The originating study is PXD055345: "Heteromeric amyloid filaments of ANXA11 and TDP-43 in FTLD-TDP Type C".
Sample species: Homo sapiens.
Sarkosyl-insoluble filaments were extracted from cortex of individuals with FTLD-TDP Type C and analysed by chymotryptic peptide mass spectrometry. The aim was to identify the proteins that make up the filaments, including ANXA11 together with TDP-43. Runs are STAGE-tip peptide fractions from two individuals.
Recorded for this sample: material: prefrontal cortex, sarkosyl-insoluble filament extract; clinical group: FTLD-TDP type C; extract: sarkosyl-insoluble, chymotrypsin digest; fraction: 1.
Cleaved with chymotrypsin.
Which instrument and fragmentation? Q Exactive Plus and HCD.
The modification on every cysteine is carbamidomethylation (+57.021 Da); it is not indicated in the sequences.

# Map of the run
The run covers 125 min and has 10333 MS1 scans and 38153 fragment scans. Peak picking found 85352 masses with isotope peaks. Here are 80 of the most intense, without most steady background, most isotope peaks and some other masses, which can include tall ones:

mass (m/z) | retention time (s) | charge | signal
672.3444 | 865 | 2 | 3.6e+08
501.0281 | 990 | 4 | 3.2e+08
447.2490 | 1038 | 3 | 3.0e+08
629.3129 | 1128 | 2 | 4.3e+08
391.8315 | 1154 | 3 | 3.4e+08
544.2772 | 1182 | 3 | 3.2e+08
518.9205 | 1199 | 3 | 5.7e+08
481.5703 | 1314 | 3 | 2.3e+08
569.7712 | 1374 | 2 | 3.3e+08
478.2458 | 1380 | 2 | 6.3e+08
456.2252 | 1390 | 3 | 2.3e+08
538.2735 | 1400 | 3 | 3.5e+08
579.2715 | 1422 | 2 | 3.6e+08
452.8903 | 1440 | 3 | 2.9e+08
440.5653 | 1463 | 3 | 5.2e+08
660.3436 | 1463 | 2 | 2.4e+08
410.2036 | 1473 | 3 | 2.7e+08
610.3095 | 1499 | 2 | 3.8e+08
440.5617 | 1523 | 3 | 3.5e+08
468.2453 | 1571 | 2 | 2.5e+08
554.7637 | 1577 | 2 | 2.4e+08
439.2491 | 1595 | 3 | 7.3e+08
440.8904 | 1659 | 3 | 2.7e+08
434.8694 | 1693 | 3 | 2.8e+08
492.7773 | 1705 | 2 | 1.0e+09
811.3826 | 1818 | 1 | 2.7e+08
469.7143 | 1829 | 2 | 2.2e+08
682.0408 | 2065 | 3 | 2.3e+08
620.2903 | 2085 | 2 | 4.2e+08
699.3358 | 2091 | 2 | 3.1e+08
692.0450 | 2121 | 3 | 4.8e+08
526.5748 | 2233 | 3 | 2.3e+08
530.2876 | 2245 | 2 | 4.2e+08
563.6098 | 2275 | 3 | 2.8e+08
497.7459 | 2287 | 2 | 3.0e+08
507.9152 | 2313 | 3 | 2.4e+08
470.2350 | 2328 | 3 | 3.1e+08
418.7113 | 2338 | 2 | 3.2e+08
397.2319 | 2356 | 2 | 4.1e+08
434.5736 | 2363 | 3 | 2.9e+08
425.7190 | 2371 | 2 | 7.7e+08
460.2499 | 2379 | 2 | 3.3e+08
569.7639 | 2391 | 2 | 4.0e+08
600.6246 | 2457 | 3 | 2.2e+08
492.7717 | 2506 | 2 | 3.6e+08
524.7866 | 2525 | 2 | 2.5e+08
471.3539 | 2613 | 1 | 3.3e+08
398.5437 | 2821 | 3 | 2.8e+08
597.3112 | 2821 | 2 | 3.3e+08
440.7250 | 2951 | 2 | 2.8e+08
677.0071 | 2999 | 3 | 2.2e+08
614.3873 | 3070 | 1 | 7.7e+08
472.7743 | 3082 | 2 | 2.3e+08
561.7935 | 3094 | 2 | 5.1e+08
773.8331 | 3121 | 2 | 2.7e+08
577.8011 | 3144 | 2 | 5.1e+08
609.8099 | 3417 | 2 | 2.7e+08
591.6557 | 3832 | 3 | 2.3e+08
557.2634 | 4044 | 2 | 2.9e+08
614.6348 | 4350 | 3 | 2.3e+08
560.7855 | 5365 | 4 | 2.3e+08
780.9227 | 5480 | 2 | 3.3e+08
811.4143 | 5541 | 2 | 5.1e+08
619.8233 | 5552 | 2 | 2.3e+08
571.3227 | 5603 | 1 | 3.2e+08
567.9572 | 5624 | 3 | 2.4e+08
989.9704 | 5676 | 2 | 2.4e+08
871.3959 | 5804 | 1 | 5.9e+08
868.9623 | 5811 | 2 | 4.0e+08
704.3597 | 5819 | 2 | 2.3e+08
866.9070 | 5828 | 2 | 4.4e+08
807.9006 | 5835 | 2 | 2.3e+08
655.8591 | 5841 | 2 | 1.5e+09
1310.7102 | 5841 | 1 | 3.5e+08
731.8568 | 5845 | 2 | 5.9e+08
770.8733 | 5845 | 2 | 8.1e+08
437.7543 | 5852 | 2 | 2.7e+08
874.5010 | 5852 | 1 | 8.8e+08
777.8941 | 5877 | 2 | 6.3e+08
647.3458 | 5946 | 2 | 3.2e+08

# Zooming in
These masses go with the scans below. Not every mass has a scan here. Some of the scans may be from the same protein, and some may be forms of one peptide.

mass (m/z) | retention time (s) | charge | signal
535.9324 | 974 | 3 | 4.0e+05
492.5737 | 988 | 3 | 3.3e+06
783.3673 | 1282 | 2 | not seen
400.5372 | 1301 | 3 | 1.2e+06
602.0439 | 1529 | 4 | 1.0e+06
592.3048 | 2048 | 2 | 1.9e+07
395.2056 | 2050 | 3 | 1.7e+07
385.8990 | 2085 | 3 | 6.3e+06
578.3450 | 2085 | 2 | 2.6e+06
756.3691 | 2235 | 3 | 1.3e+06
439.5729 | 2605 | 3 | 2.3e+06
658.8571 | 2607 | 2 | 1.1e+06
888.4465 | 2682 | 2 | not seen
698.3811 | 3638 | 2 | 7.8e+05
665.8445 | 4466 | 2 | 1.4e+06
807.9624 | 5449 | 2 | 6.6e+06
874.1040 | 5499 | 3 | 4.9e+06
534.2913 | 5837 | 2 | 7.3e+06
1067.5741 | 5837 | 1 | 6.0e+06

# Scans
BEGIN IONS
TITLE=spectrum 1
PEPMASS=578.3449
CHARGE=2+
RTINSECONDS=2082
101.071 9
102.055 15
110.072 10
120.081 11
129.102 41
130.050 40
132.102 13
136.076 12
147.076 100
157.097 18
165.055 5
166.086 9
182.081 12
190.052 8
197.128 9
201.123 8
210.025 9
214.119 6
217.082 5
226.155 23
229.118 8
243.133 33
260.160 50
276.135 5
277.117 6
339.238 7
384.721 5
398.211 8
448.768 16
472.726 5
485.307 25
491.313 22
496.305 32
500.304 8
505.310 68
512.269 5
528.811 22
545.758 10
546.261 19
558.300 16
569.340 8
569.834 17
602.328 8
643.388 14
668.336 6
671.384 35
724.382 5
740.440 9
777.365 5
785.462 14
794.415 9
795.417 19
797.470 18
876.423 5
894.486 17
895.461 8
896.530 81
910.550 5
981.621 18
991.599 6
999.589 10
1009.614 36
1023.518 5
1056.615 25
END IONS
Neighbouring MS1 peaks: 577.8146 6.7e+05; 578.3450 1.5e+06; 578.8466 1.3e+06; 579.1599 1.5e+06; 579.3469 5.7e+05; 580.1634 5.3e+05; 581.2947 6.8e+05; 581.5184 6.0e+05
Rank 1: VGGSTRIPKIQ, 99%
Annotation: 101.071 (imm Q); 129.102 (a2); 130.050 (y1-NH3); 147.076 (y1); 157.097 (b2); 214.119 (b3); 226.155 (internal PK); 243.133 (y2-NH3); 260.160 (y2); 339.238 (internal IPK); 384.721 (b8++); 448.768 (b9++); 485.307 (y4); 496.305 (b10-H2O++); 500.304 (y9++); 505.310 (b10++); 528.811 (y10++); 558.300 (b6); 569.340 (precursor-H2O++); 569.834 (precursor-NH3++); 643.388 (a7); 671.384 (b7); 896.530 (b9); 981.621 (a10); 991.599 (b10-H2O); 999.589 (y9); 1009.614 (b10); 1056.615 (y10)

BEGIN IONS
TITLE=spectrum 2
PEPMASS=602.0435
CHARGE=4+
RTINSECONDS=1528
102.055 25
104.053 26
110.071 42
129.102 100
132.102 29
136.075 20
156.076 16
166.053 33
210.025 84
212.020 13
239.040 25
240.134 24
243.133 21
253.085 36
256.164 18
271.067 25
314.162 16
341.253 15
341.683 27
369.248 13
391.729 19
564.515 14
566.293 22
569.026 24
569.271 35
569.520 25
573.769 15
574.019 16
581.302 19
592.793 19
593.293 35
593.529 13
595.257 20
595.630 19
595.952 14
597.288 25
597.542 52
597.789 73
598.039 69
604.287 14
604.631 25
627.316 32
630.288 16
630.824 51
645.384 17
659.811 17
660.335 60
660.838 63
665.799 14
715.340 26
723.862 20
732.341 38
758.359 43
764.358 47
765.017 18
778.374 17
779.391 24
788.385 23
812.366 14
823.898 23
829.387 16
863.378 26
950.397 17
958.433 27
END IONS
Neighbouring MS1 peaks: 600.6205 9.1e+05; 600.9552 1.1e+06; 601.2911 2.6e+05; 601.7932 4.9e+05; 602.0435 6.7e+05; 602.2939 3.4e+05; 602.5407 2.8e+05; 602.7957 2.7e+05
Rank 1: LDRNQMAEKDEYEHKQKEL selected as M+1, 99%
Annotation: 102.055 (imm E); 104.053 (imm M); 110.071 (imm H); 132.102 (y1); 136.075 (imm Y); 243.133 (y2-H2O); 314.162 (b5++); 391.729 (y6++); 593.293 (y14+++); 597.288 (precursor-H2O++++); 597.542 (precursor-NH3++++); 597.789 (precursor-NH3++++ 13C); 598.039 (precursor-NH3++++ 13C2); 627.316 (b5); 645.384 (y5); 659.811 (y10++); 665.799 (b11++); 715.340 (b17+++); 723.862 (y11++); 758.359 (b6); 764.358 (y18+++); 779.391 (y12-H2O++); 788.385 (y12++); 812.366 (b7-NH3); 823.898 (y13++); 829.387 (b7); 958.433 (b8)

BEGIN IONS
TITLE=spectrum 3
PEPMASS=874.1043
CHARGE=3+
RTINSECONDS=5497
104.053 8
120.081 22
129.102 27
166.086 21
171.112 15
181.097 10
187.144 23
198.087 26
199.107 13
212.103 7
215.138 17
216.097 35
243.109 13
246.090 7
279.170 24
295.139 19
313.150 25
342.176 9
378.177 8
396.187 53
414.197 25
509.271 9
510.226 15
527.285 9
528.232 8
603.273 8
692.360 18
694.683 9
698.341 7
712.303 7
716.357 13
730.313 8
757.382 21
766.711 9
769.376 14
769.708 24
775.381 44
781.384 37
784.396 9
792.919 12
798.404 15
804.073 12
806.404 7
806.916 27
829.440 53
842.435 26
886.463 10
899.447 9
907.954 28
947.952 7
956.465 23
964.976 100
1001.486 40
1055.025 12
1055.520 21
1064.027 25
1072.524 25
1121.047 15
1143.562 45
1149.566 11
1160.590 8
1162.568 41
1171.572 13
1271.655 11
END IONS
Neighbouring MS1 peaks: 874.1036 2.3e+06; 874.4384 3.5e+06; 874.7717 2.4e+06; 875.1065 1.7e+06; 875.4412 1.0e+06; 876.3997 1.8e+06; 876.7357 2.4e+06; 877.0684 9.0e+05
Rank 1: TDTERLIGDAAKNQVAMNPTNTIF, 99%
Annotation: 104.053 (imm M); 120.081 (imm F); 166.086 (y1); 171.112 (internal IG); 181.097 (internal PT-H2O); 187.144 (internal TI-CO); 198.087 (internal TN-H2O); 199.107 (internal PT); 212.103 (internal NP); 215.138 (internal TI); 216.097 (internal TN); 243.109 (internal NQ); 246.090 (internal MN); 279.170 (y2); 295.139 (internal NPT-H2O); 313.150 (internal NPT); 342.176 (internal NQV); 414.197 (internal PTNT); 603.273 (b5); 692.360 (y6); 698.341 (b6-H2O); 716.357 (b6); 757.382 (b14++); 798.404 (b15-NH3++); 806.404 (y7); 806.916 (b15++); 829.440 (b7); 842.435 (b16++); 886.463 (b8); 899.447 (b17-NH3++); 907.954 (b17++); 956.465 (b18-NH3++); 964.976 (b18++); 1001.486 (b9); 1055.025 (b20-H2O++); 1055.520 (b20-H2O++ 13C); 1064.027 (b20++); 1072.524 (b10); 1121.047 (b21++); 1143.562 (b11); 1162.568 (b22-H2O++); 1171.572 (b22++); 1271.655 (b12)

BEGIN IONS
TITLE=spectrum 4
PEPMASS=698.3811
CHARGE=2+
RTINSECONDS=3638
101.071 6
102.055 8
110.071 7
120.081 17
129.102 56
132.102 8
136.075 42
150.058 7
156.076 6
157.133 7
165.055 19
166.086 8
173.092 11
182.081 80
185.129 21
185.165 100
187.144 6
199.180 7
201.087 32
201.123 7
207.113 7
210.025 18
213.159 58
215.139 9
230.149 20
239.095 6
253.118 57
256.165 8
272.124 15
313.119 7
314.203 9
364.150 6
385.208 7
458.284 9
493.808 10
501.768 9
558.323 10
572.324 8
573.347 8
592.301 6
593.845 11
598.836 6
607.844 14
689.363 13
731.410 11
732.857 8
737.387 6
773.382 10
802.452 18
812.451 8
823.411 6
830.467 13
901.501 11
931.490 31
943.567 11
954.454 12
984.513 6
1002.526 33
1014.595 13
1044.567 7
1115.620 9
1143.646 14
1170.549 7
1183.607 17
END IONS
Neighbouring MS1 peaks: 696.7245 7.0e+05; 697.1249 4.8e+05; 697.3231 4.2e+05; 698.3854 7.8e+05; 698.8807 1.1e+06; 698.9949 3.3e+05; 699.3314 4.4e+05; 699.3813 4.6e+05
Rank 1: VLTKMKEIAEAY, 99%
Annotation: 102.055 (imm E); 136.075 (imm Y); 157.133 (internal IA-CO); 173.092 (internal AE-CO); 182.081 (y1); 185.129 (internal IA); 185.165 (a2); 187.144 (internal LT-CO); 201.087 (internal AE); 213.159 (b2); 215.139 (internal LT); 230.149 (internal TK); 253.118 (y2); 272.124 (internal AEA); 314.203 (b3); 364.150 (y3-H2O); 385.208 (internal IAEA); 572.324 (b10++); 573.347 (b5); 592.301 (y10++); 598.836 (b11-H2O++); 607.844 (b11++); 689.363 (precursor-H2O++); 823.411 (y7); 830.467 (b7); 943.567 (b8); 954.454 (y8); 1014.595 (b9); 1143.646 (b10); 1183.607 (y10)

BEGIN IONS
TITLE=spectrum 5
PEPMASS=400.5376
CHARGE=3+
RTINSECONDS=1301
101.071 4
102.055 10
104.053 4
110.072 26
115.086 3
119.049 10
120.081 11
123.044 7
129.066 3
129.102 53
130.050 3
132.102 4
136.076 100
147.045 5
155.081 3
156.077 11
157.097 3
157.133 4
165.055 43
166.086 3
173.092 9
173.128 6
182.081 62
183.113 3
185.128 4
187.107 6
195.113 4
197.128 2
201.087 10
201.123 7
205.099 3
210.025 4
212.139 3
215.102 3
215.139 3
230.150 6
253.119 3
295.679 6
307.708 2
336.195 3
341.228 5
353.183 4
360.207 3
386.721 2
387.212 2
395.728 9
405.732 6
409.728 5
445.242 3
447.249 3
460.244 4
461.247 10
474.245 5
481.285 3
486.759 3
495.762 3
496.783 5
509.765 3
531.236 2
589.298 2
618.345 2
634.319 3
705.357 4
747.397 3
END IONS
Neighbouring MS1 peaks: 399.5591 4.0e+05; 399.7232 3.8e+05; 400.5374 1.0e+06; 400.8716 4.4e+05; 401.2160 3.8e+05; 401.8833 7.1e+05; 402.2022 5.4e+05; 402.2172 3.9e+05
Against scan 4, this peptide measures about 196.16 Da lighter. Recurring here: scan 4's y1 and y2. Moved by the same mass, divided by the ion's charge: scan 4's b7 to 634.319 (b5 here), b8 to 747.397 (b6 here), b10++ to 474.245 (b8++ here), b11++ to 509.765 (b9++ here).
Rank 1: TKM(ox)KEIAEAY, 99%
Annotation: 102.055 (imm E); 104.053 (imm M); 136.076 (imm Y); 182.081 (y1); 212.139 (b2-H2O); 230.150 (b2); 253.119 (y2); 409.728 (b7++); 474.245 (b8++); 509.765 (b9++); 634.319 (b5); 747.397 (b6)

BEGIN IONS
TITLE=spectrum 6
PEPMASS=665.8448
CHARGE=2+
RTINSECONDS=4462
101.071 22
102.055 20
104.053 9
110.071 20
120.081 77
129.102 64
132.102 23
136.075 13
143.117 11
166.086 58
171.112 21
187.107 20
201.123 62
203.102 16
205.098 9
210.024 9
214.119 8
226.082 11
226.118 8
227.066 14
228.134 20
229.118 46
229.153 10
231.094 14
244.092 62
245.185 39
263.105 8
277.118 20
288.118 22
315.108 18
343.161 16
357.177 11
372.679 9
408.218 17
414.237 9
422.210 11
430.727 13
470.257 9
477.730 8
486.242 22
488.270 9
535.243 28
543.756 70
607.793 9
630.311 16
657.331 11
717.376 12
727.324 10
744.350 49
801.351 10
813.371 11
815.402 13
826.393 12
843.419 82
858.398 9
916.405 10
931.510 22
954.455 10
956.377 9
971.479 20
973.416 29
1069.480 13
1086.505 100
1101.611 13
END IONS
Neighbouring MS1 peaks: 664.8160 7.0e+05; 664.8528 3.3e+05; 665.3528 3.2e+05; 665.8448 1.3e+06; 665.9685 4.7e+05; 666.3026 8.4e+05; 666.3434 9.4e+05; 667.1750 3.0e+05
Rank 1: IGDKSENVQDLL, 99%
Annotation: 101.071 (imm Q); 102.055 (imm E); 132.102 (y1); 143.117 (a2); 171.112 (b2); 201.123 (internal DL-CO); 214.119 (internal NV); 226.082 (internal EN-H2O); 228.134 (internal VQ); 229.118 (internal DL); 244.092 (internal EN); 245.185 (y2); 343.161 (internal ENV); 357.177 (internal QDL); 372.679 (b7++); 414.237 (b4); 422.210 (b8++); 470.257 (y4-H2O); 477.730 (b9-NH3++); 486.242 (b9++); 488.270 (y4); 535.243 (b10-NH3++); 543.756 (b10++); 630.311 (b6); 657.331 (precursor-NH3++); 727.324 (b7-NH3); 744.350 (b7); 826.393 (b8-NH3); 843.419 (b8); 954.455 (b9-NH3); 971.479 (b9); 1069.480 (b10-NH3); 1086.505 (b10)

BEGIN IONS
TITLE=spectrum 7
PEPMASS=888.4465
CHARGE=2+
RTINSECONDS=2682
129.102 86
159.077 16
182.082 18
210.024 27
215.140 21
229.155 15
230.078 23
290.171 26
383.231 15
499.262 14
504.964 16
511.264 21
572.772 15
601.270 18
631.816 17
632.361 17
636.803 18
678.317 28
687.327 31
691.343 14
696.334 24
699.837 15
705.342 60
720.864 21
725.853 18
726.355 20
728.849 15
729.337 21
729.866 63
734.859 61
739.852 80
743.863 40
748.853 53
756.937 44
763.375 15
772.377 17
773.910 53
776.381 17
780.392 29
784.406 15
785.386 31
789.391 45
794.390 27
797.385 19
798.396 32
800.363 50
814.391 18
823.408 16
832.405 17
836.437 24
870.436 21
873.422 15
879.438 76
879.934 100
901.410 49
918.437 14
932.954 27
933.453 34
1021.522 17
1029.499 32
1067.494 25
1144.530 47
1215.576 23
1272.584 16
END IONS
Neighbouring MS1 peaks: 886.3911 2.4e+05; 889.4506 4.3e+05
Rank 1: NDSQRQATKDAGTITGL, 99%
Annotation: 159.077 (internal GT); 215.140 (internal TI); 230.078 (b2); 290.171 (y3); 572.772 (b10++); 601.270 (b5); 632.361 (y7); 636.803 (b12++); 678.317 (b13-H2O++); 687.327 (b13++); 729.337 (b6); 734.859 (b14-H2O++); 743.863 (b14++); 773.910 (y15++); 785.386 (b15-H2O++); 794.390 (b15++); 800.363 (b7); 814.391 (b16-NH3++); 873.422 (a8); 879.438 (precursor-H2O++); 879.934 (precursor-NH3++); 901.410 (b8); 1029.499 (b9); 1144.530 (b10); 1215.576 (b11); 1272.584 (b12)

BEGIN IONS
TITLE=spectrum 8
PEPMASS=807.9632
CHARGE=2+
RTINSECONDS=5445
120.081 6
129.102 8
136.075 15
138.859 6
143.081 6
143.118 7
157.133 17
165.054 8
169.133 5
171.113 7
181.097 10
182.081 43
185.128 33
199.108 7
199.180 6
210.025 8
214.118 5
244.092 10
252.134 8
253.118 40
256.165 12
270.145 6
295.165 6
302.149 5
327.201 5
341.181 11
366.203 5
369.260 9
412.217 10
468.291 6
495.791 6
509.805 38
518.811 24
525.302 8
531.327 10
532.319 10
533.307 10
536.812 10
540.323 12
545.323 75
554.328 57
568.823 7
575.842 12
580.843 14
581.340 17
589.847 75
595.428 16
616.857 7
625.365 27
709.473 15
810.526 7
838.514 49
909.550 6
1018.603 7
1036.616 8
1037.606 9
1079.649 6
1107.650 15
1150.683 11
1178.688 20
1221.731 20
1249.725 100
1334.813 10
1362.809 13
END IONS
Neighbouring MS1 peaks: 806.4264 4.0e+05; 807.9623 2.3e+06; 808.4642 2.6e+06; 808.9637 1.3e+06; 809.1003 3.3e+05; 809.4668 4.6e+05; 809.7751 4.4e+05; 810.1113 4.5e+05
Rank 1: VLRIINEPTAAAIAY, 99%
Annotation: 136.075 (imm Y); 143.081 (internal AA); 157.133 (internal AI-CO); 171.113 (internal PT-CO); 181.097 (internal PT-H2O); 182.081 (y1); 185.128 (internal AI); 199.108 (internal PT); 214.118 (internal AAA); 244.092 (internal NE); 252.134 (internal PTA-H2O); 253.118 (y2); 256.165 (internal AAI); 270.145 (internal PTA); 327.201 (internal AAAI); 341.181 (internal PTAA); 366.203 (y3); 369.260 (b3); 412.217 (internal PTAAA); 468.291 (b8++); 509.805 (b9-H2O++); 518.811 (b9++); 525.302 (internal PTAAAI); 545.323 (b10-H2O++); 554.328 (b10++); 580.843 (b11-H2O++); 581.340 (b11-NH3++); 589.847 (b11++); 595.428 (b5); 616.857 (b12-NH3++); 625.365 (b12++); 709.473 (b6); 838.514 (b7); 1018.603 (b9-H2O); 1036.616 (b9); 1079.649 (a10); 1107.650 (b10); 1178.688 (b11); 1221.731 (a12); 1249.725 (b12); 1334.813 (a13); 1362.809 (b13)

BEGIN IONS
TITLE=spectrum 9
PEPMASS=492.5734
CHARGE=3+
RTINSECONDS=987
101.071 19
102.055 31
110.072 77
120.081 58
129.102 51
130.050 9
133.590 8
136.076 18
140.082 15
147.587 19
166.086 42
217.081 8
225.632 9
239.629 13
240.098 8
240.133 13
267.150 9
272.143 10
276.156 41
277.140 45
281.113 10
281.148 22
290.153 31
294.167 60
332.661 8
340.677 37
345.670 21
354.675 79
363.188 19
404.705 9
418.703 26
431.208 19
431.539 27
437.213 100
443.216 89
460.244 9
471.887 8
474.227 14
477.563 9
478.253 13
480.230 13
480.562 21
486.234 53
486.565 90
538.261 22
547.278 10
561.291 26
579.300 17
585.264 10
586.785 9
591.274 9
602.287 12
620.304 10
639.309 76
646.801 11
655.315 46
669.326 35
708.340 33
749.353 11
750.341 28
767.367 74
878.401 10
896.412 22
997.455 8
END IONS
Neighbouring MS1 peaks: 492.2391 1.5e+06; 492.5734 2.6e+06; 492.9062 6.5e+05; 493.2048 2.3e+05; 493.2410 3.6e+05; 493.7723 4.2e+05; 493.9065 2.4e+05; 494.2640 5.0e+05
Rank 1: HRPSTEQTRTDF selected as M+1, 99%
Annotation: 101.071 (imm Q); 102.055 (imm E); 110.072 (imm H); 120.081 (imm F); 147.587 (b2++); 166.086 (y1); 217.081 (internal TD); 239.629 (b4++); 276.156 (b2-H2O); 277.140 (b2-NH3); 281.113 (y2); 281.148 (b5-H2O++); 290.153 (b5++); 294.167 (b2); 345.670 (b6-H2O++); 354.675 (b6++); 418.703 (b7++); 460.244 (b4-H2O); 474.227 (internal TRTD); 478.253 (b4); 486.234 (precursor-H2O+++); 486.565 (precursor-NH3+++); 538.261 (y4); 547.278 (b9++); 561.291 (b5-H2O); 579.300 (b5); 591.274 (y10++); 639.309 (y5); 646.801 (b11-NH3++); 655.315 (b11++); 669.326 (y11++); 708.340 (b6); 749.353 (y6-H2O); 750.341 (y6-NH3); 767.367 (y6); 878.401 (y7-H2O); 896.412 (y7); 997.455 (y8)

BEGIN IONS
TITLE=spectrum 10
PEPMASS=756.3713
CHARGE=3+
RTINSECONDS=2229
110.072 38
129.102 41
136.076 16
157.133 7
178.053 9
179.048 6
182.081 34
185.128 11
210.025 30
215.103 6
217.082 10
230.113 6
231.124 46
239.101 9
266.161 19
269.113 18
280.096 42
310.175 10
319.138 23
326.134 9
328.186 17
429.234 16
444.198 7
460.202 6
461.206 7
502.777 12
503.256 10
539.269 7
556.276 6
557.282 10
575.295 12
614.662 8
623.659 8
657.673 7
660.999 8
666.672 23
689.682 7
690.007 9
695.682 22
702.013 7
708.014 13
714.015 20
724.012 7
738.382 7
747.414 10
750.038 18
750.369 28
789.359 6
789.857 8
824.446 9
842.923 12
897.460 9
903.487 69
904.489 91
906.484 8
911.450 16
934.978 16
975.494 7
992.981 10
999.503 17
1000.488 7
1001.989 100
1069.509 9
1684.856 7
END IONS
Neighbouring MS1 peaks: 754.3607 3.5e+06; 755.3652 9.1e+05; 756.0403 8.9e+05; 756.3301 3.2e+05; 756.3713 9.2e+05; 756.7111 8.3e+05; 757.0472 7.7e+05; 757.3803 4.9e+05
Rank 1: KSEDEANRDRVAAKNALESY selected as M+1, 90%
Annotation: 136.076 (imm Y); 182.081 (y1); 269.113 (y2); 460.202 (b4); 738.382 (y13-NH3++); 750.038 (precursor-H2O+++); 750.369 (precursor-NH3+++); 842.923 (b15++); 934.978 (b17++); 999.503 (b18++); 1069.509 (y19++)

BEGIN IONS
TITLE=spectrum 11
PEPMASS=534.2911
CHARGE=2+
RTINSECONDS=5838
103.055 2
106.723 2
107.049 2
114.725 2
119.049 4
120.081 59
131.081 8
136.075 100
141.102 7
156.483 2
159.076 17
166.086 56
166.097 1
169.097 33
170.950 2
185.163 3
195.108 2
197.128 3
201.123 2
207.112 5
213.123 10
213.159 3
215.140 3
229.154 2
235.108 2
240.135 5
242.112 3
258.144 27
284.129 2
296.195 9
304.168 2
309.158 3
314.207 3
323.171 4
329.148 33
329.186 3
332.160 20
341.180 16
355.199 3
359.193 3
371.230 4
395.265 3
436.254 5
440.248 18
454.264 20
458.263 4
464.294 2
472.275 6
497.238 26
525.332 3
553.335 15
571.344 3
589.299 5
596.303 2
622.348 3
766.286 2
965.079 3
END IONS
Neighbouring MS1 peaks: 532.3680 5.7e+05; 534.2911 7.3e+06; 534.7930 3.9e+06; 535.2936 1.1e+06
Rank 1: SAVITVPAYF, 99%
Annotation: 120.081 (imm F); 131.081 (a2); 136.075 (imm Y); 141.102 (internal PA-CO); 159.076 (b2); 166.086 (y1); 169.097 (internal PA); 185.163 (internal VI-CO); 197.128 (internal VP); 201.123 (internal TV); 207.112 (internal AY-CO); 213.159 (internal VI); 215.140 (internal IT); 235.108 (internal AY); 240.135 (b3-H2O); 258.144 (b3); 296.195 (internal VIT-H2O); 314.207 (internal VIT); 329.148 (y2); 332.160 (internal PAY); 371.230 (b4); 454.264 (b5-H2O); 472.275 (b5); 497.238 (y4); 553.335 (b6-H2O); 571.344 (b6); 596.303 (y5)

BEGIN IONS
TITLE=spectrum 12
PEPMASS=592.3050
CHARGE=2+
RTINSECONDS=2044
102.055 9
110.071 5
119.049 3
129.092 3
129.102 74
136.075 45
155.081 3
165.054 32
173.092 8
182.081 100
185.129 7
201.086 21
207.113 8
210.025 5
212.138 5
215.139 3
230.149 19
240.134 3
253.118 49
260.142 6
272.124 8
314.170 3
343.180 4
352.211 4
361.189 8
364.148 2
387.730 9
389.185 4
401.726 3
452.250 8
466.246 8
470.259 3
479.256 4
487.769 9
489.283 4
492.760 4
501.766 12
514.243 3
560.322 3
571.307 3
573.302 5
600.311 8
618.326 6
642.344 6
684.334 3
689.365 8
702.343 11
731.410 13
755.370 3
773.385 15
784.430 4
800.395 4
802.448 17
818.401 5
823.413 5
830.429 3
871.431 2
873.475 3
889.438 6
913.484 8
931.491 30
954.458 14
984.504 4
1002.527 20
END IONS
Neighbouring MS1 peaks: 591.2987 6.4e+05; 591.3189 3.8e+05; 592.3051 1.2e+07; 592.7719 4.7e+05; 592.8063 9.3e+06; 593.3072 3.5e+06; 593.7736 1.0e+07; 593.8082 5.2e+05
Relative to scan 5, this peptide measures about 16.00 Da lighter. Recurring here: that scan's b2, y1 and y2. Moved by the same mass, divided by the ion's charge: scan 5's b5 to 618.326, b6 to 731.410, b7++ to 401.726, b8++ to 466.246, b9++ to 501.766.
Rank 1: TKMKEIAEAY, 99%
Annotation: 102.055 (imm E); 136.075 (imm Y); 173.092 (internal AE-CO); 182.081 (y1); 185.129 (internal IA); 201.086 (internal AE); 212.138 (b2-H2O); 230.149 (b2); 253.118 (y2); 260.142 (internal KM); 272.124 (internal AEA); 314.170 (internal EIA); 343.180 (b3-H2O); 361.189 (b3); 364.148 (y3-H2O); 389.185 (internal MKE); 401.726 (b7++); 466.246 (b8++); 489.283 (b4); 492.760 (b9-H2O++); 501.766 (b9++); 600.311 (b5-H2O); 618.326 (b5); 731.410 (b6); 784.430 (b7-H2O); 802.448 (b7); 823.413 (y7); 913.484 (b8-H2O); 931.491 (b8); 954.458 (y8); 1002.527 (b9)

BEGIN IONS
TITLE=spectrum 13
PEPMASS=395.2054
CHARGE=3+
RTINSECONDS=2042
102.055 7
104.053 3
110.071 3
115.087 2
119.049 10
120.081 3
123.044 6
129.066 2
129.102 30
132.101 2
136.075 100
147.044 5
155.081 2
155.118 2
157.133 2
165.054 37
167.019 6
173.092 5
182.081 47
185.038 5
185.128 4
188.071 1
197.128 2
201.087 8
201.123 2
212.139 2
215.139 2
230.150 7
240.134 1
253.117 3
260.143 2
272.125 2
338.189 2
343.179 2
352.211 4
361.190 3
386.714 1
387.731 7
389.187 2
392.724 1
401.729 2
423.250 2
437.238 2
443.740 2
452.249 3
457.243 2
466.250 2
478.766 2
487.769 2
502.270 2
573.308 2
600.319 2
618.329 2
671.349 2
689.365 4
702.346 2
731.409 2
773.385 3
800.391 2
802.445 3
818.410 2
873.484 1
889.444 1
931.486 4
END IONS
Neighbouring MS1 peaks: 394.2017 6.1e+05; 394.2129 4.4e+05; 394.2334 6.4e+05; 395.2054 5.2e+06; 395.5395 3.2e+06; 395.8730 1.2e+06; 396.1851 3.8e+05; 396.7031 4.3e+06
Same neutral mass as scan 12, at another charge and at about the same time. The peaks in common include that scan's b5, b6, b7, b7++, b8, b8++, y1 and y2.
Rank 1: TKMKEIAEAY, 99%
Annotation: 102.055 (imm E); 104.053 (imm M); 136.075 (imm Y); 157.133 (internal IA-CO); 173.092 (internal AE-CO); 182.081 (y1); 185.128 (internal IA); 201.087 (internal AE); 212.139 (b2-H2O); 230.150 (b2); 253.117 (y2); 260.143 (internal KM); 272.125 (internal AEA); 343.179 (b3-H2O); 361.190 (b3); 389.187 (internal MKE); 392.724 (b7-H2O++); 401.729 (b7++); 457.243 (b8-H2O++); 466.250 (b8++); 502.270 (internal MKEI); 600.319 (b5-H2O); 618.329 (b5); 731.409 (b6); 802.445 (b7); 931.486 (b8)

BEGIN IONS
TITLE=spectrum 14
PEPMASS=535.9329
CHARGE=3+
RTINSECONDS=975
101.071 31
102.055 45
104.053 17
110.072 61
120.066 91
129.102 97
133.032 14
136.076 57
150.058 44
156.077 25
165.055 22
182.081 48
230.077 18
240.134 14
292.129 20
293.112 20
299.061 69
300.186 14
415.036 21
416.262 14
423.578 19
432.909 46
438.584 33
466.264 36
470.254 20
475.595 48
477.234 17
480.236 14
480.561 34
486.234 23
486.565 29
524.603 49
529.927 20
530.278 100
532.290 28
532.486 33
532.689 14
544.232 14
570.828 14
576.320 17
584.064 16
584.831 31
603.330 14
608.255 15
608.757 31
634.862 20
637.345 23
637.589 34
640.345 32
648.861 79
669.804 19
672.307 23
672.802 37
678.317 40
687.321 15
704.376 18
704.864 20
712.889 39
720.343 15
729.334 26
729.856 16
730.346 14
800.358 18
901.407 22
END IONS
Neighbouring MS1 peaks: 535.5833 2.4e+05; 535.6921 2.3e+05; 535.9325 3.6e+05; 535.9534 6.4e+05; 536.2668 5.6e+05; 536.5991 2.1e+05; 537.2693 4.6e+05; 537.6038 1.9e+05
Compared with scan 7, the neutral mass is about 170.10 Da lighter. Shared peaks include scan 7's b2, b6, b7, b8 and b13++. Shifted by that mass: that scan's y3 to 120.066 (y1 here).
Rank 1: NDSQRQATKDAGTIT, 90%
Annotation: 101.071 (imm Q); 102.055 (y1-H2O); 120.066 (y1); 230.077 (b2); 292.129 (b5-H2O++); 529.927 (precursor-H2O+++); 678.317 (b13-H2O++); 687.321 (b13++); 729.334 (b6); 800.358 (b7); 901.407 (b8)

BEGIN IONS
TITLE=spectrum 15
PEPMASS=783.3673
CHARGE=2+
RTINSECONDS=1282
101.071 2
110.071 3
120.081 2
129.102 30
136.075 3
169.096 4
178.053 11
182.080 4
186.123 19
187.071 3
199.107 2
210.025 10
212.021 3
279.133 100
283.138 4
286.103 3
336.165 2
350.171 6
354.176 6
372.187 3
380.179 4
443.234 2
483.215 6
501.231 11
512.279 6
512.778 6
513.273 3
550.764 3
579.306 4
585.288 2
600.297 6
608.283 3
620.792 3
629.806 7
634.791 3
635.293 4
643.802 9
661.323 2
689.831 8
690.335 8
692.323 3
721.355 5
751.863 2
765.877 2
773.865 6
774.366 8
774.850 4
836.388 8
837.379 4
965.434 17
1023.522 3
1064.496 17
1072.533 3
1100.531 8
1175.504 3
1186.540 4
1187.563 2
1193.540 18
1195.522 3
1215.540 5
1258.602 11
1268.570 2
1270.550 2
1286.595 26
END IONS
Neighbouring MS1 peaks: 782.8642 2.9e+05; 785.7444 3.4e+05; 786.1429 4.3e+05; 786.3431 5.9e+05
Rank 1: ADGKEVEDRQSAPY selected as M+1, 99%
Annotation: 101.071 (imm Q); 136.075 (imm Y); 169.096 (internal AP); 182.080 (y1); 186.123 (internal GK); 187.071 (b2); 279.133 (y2); 350.171 (y3); 354.176 (b4-H2O); 372.187 (b4); 443.234 (internal RQSA); 483.215 (y8++); 501.231 (b5); 600.297 (b6); 608.283 (b11++); 634.791 (b12-H2O++); 635.293 (b12-NH3++); 643.802 (b12++); 661.323 (y11++); 689.831 (y12++); 690.335 (y12++ 13C); 692.323 (b13++); 721.355 (y6); 773.865 (precursor-H2O++); 774.366 (precursor-H2O++ 13C); 836.388 (y7); 965.434 (y8); 1064.496 (y9); 1193.540 (y10); 1258.602 (a12); 1268.570 (b12-H2O); 1286.595 (b12)

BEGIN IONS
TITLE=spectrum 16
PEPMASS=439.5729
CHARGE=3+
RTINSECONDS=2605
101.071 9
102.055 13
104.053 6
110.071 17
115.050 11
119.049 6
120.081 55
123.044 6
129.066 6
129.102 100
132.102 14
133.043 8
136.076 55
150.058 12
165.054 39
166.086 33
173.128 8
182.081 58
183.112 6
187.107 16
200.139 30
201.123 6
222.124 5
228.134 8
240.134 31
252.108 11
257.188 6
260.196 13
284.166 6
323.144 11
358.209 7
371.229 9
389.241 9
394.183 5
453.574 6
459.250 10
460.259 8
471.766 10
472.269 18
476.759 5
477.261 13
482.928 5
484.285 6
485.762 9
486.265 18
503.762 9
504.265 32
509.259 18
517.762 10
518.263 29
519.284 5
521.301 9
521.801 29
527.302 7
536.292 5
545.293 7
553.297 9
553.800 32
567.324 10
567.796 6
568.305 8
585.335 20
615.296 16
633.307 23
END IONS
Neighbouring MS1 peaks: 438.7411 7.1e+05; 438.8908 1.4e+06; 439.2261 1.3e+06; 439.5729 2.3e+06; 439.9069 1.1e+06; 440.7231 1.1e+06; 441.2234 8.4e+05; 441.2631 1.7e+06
Rank 1: NIKQTVEDEKL, 99%
Annotation: 101.071 (imm Q); 102.055 (imm E); 132.102 (y1); 200.139 (a2); 228.134 (b2); 260.196 (y2); 284.166 (b5-H2O++); 358.209 (internal KQT); 371.229 (y3-H2O); 389.241 (y3); 484.285 (b4); 504.265 (y4); 536.292 (y9-H2O++); 545.293 (y9++); 567.324 (b5-H2O); 568.305 (b5-NH3); 585.335 (b5); 615.296 (y5-H2O); 633.307 (y5)

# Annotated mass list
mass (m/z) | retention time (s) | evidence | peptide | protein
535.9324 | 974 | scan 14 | NDSQRQATKDAGTIT | HSPA2
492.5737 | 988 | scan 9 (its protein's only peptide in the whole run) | HRPSTEQTRTDF selected as M+1 | FAM131B (rests on one peptide)
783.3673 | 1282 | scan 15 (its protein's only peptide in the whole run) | ADGKEVEDRQSAPY selected as M+1 | BTN3A3 (or a close relative) (rests on one peptide)
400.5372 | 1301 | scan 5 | TKM(ox)KEIAEAY | HSPA2 (or a close relative)
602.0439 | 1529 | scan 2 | LDRNQMAEKDEYEHKQKEL selected as M+1 | HSPA2
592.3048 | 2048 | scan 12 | TKMKEIAEAY | HSPA2 (or a close relative)
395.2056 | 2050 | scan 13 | TKMKEIAEAY | HSPA2 (or a close relative)
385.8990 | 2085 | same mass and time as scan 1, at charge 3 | VGGSTRIPKIQ | HSPA2 (or a close relative)
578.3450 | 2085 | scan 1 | VGGSTRIPKIQ | HSPA2 (or a close relative)
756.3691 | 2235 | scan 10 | KSEDEANRDRVAAKNALESY selected as M+1 | HSPA2
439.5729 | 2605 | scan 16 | NIKQTVEDEKL | HSPA2
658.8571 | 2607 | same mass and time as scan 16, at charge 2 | NIKQTVEDEKL | HSPA2
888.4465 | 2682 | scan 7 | NDSQRQATKDAGTITGL | HSPA2
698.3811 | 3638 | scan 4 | VLTKMKEIAEAY | HSPA2 (or a close relative)
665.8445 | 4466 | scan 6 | IGDKSENVQDLL | HSPA2
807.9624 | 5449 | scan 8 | VLRIINEPTAAAIAY | HSPA2 (or a close relative)
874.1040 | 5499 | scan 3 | TDTERLIGDAAKNQVAMNPTNTIF | HSPA2
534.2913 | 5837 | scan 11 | SAVITVPAYF | HSPA2
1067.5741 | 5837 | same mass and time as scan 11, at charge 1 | SAVITVPAYF | HSPA2

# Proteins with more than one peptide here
- Scans 1, 2, 3, 4, 5, 6, 7, 8, 10, 11, 12, 13, 14 and 16: 12 peptides of Heat shock-related 70 kDa protein 2 (HSPA2, P54652). These scans cover residues 46-69, 124-135, 142-168, 170-184, 340-350, 384-395, 529-548, 551-561 and 584-602 of its 639 residues. 4 of the peptides could also come from a close relative.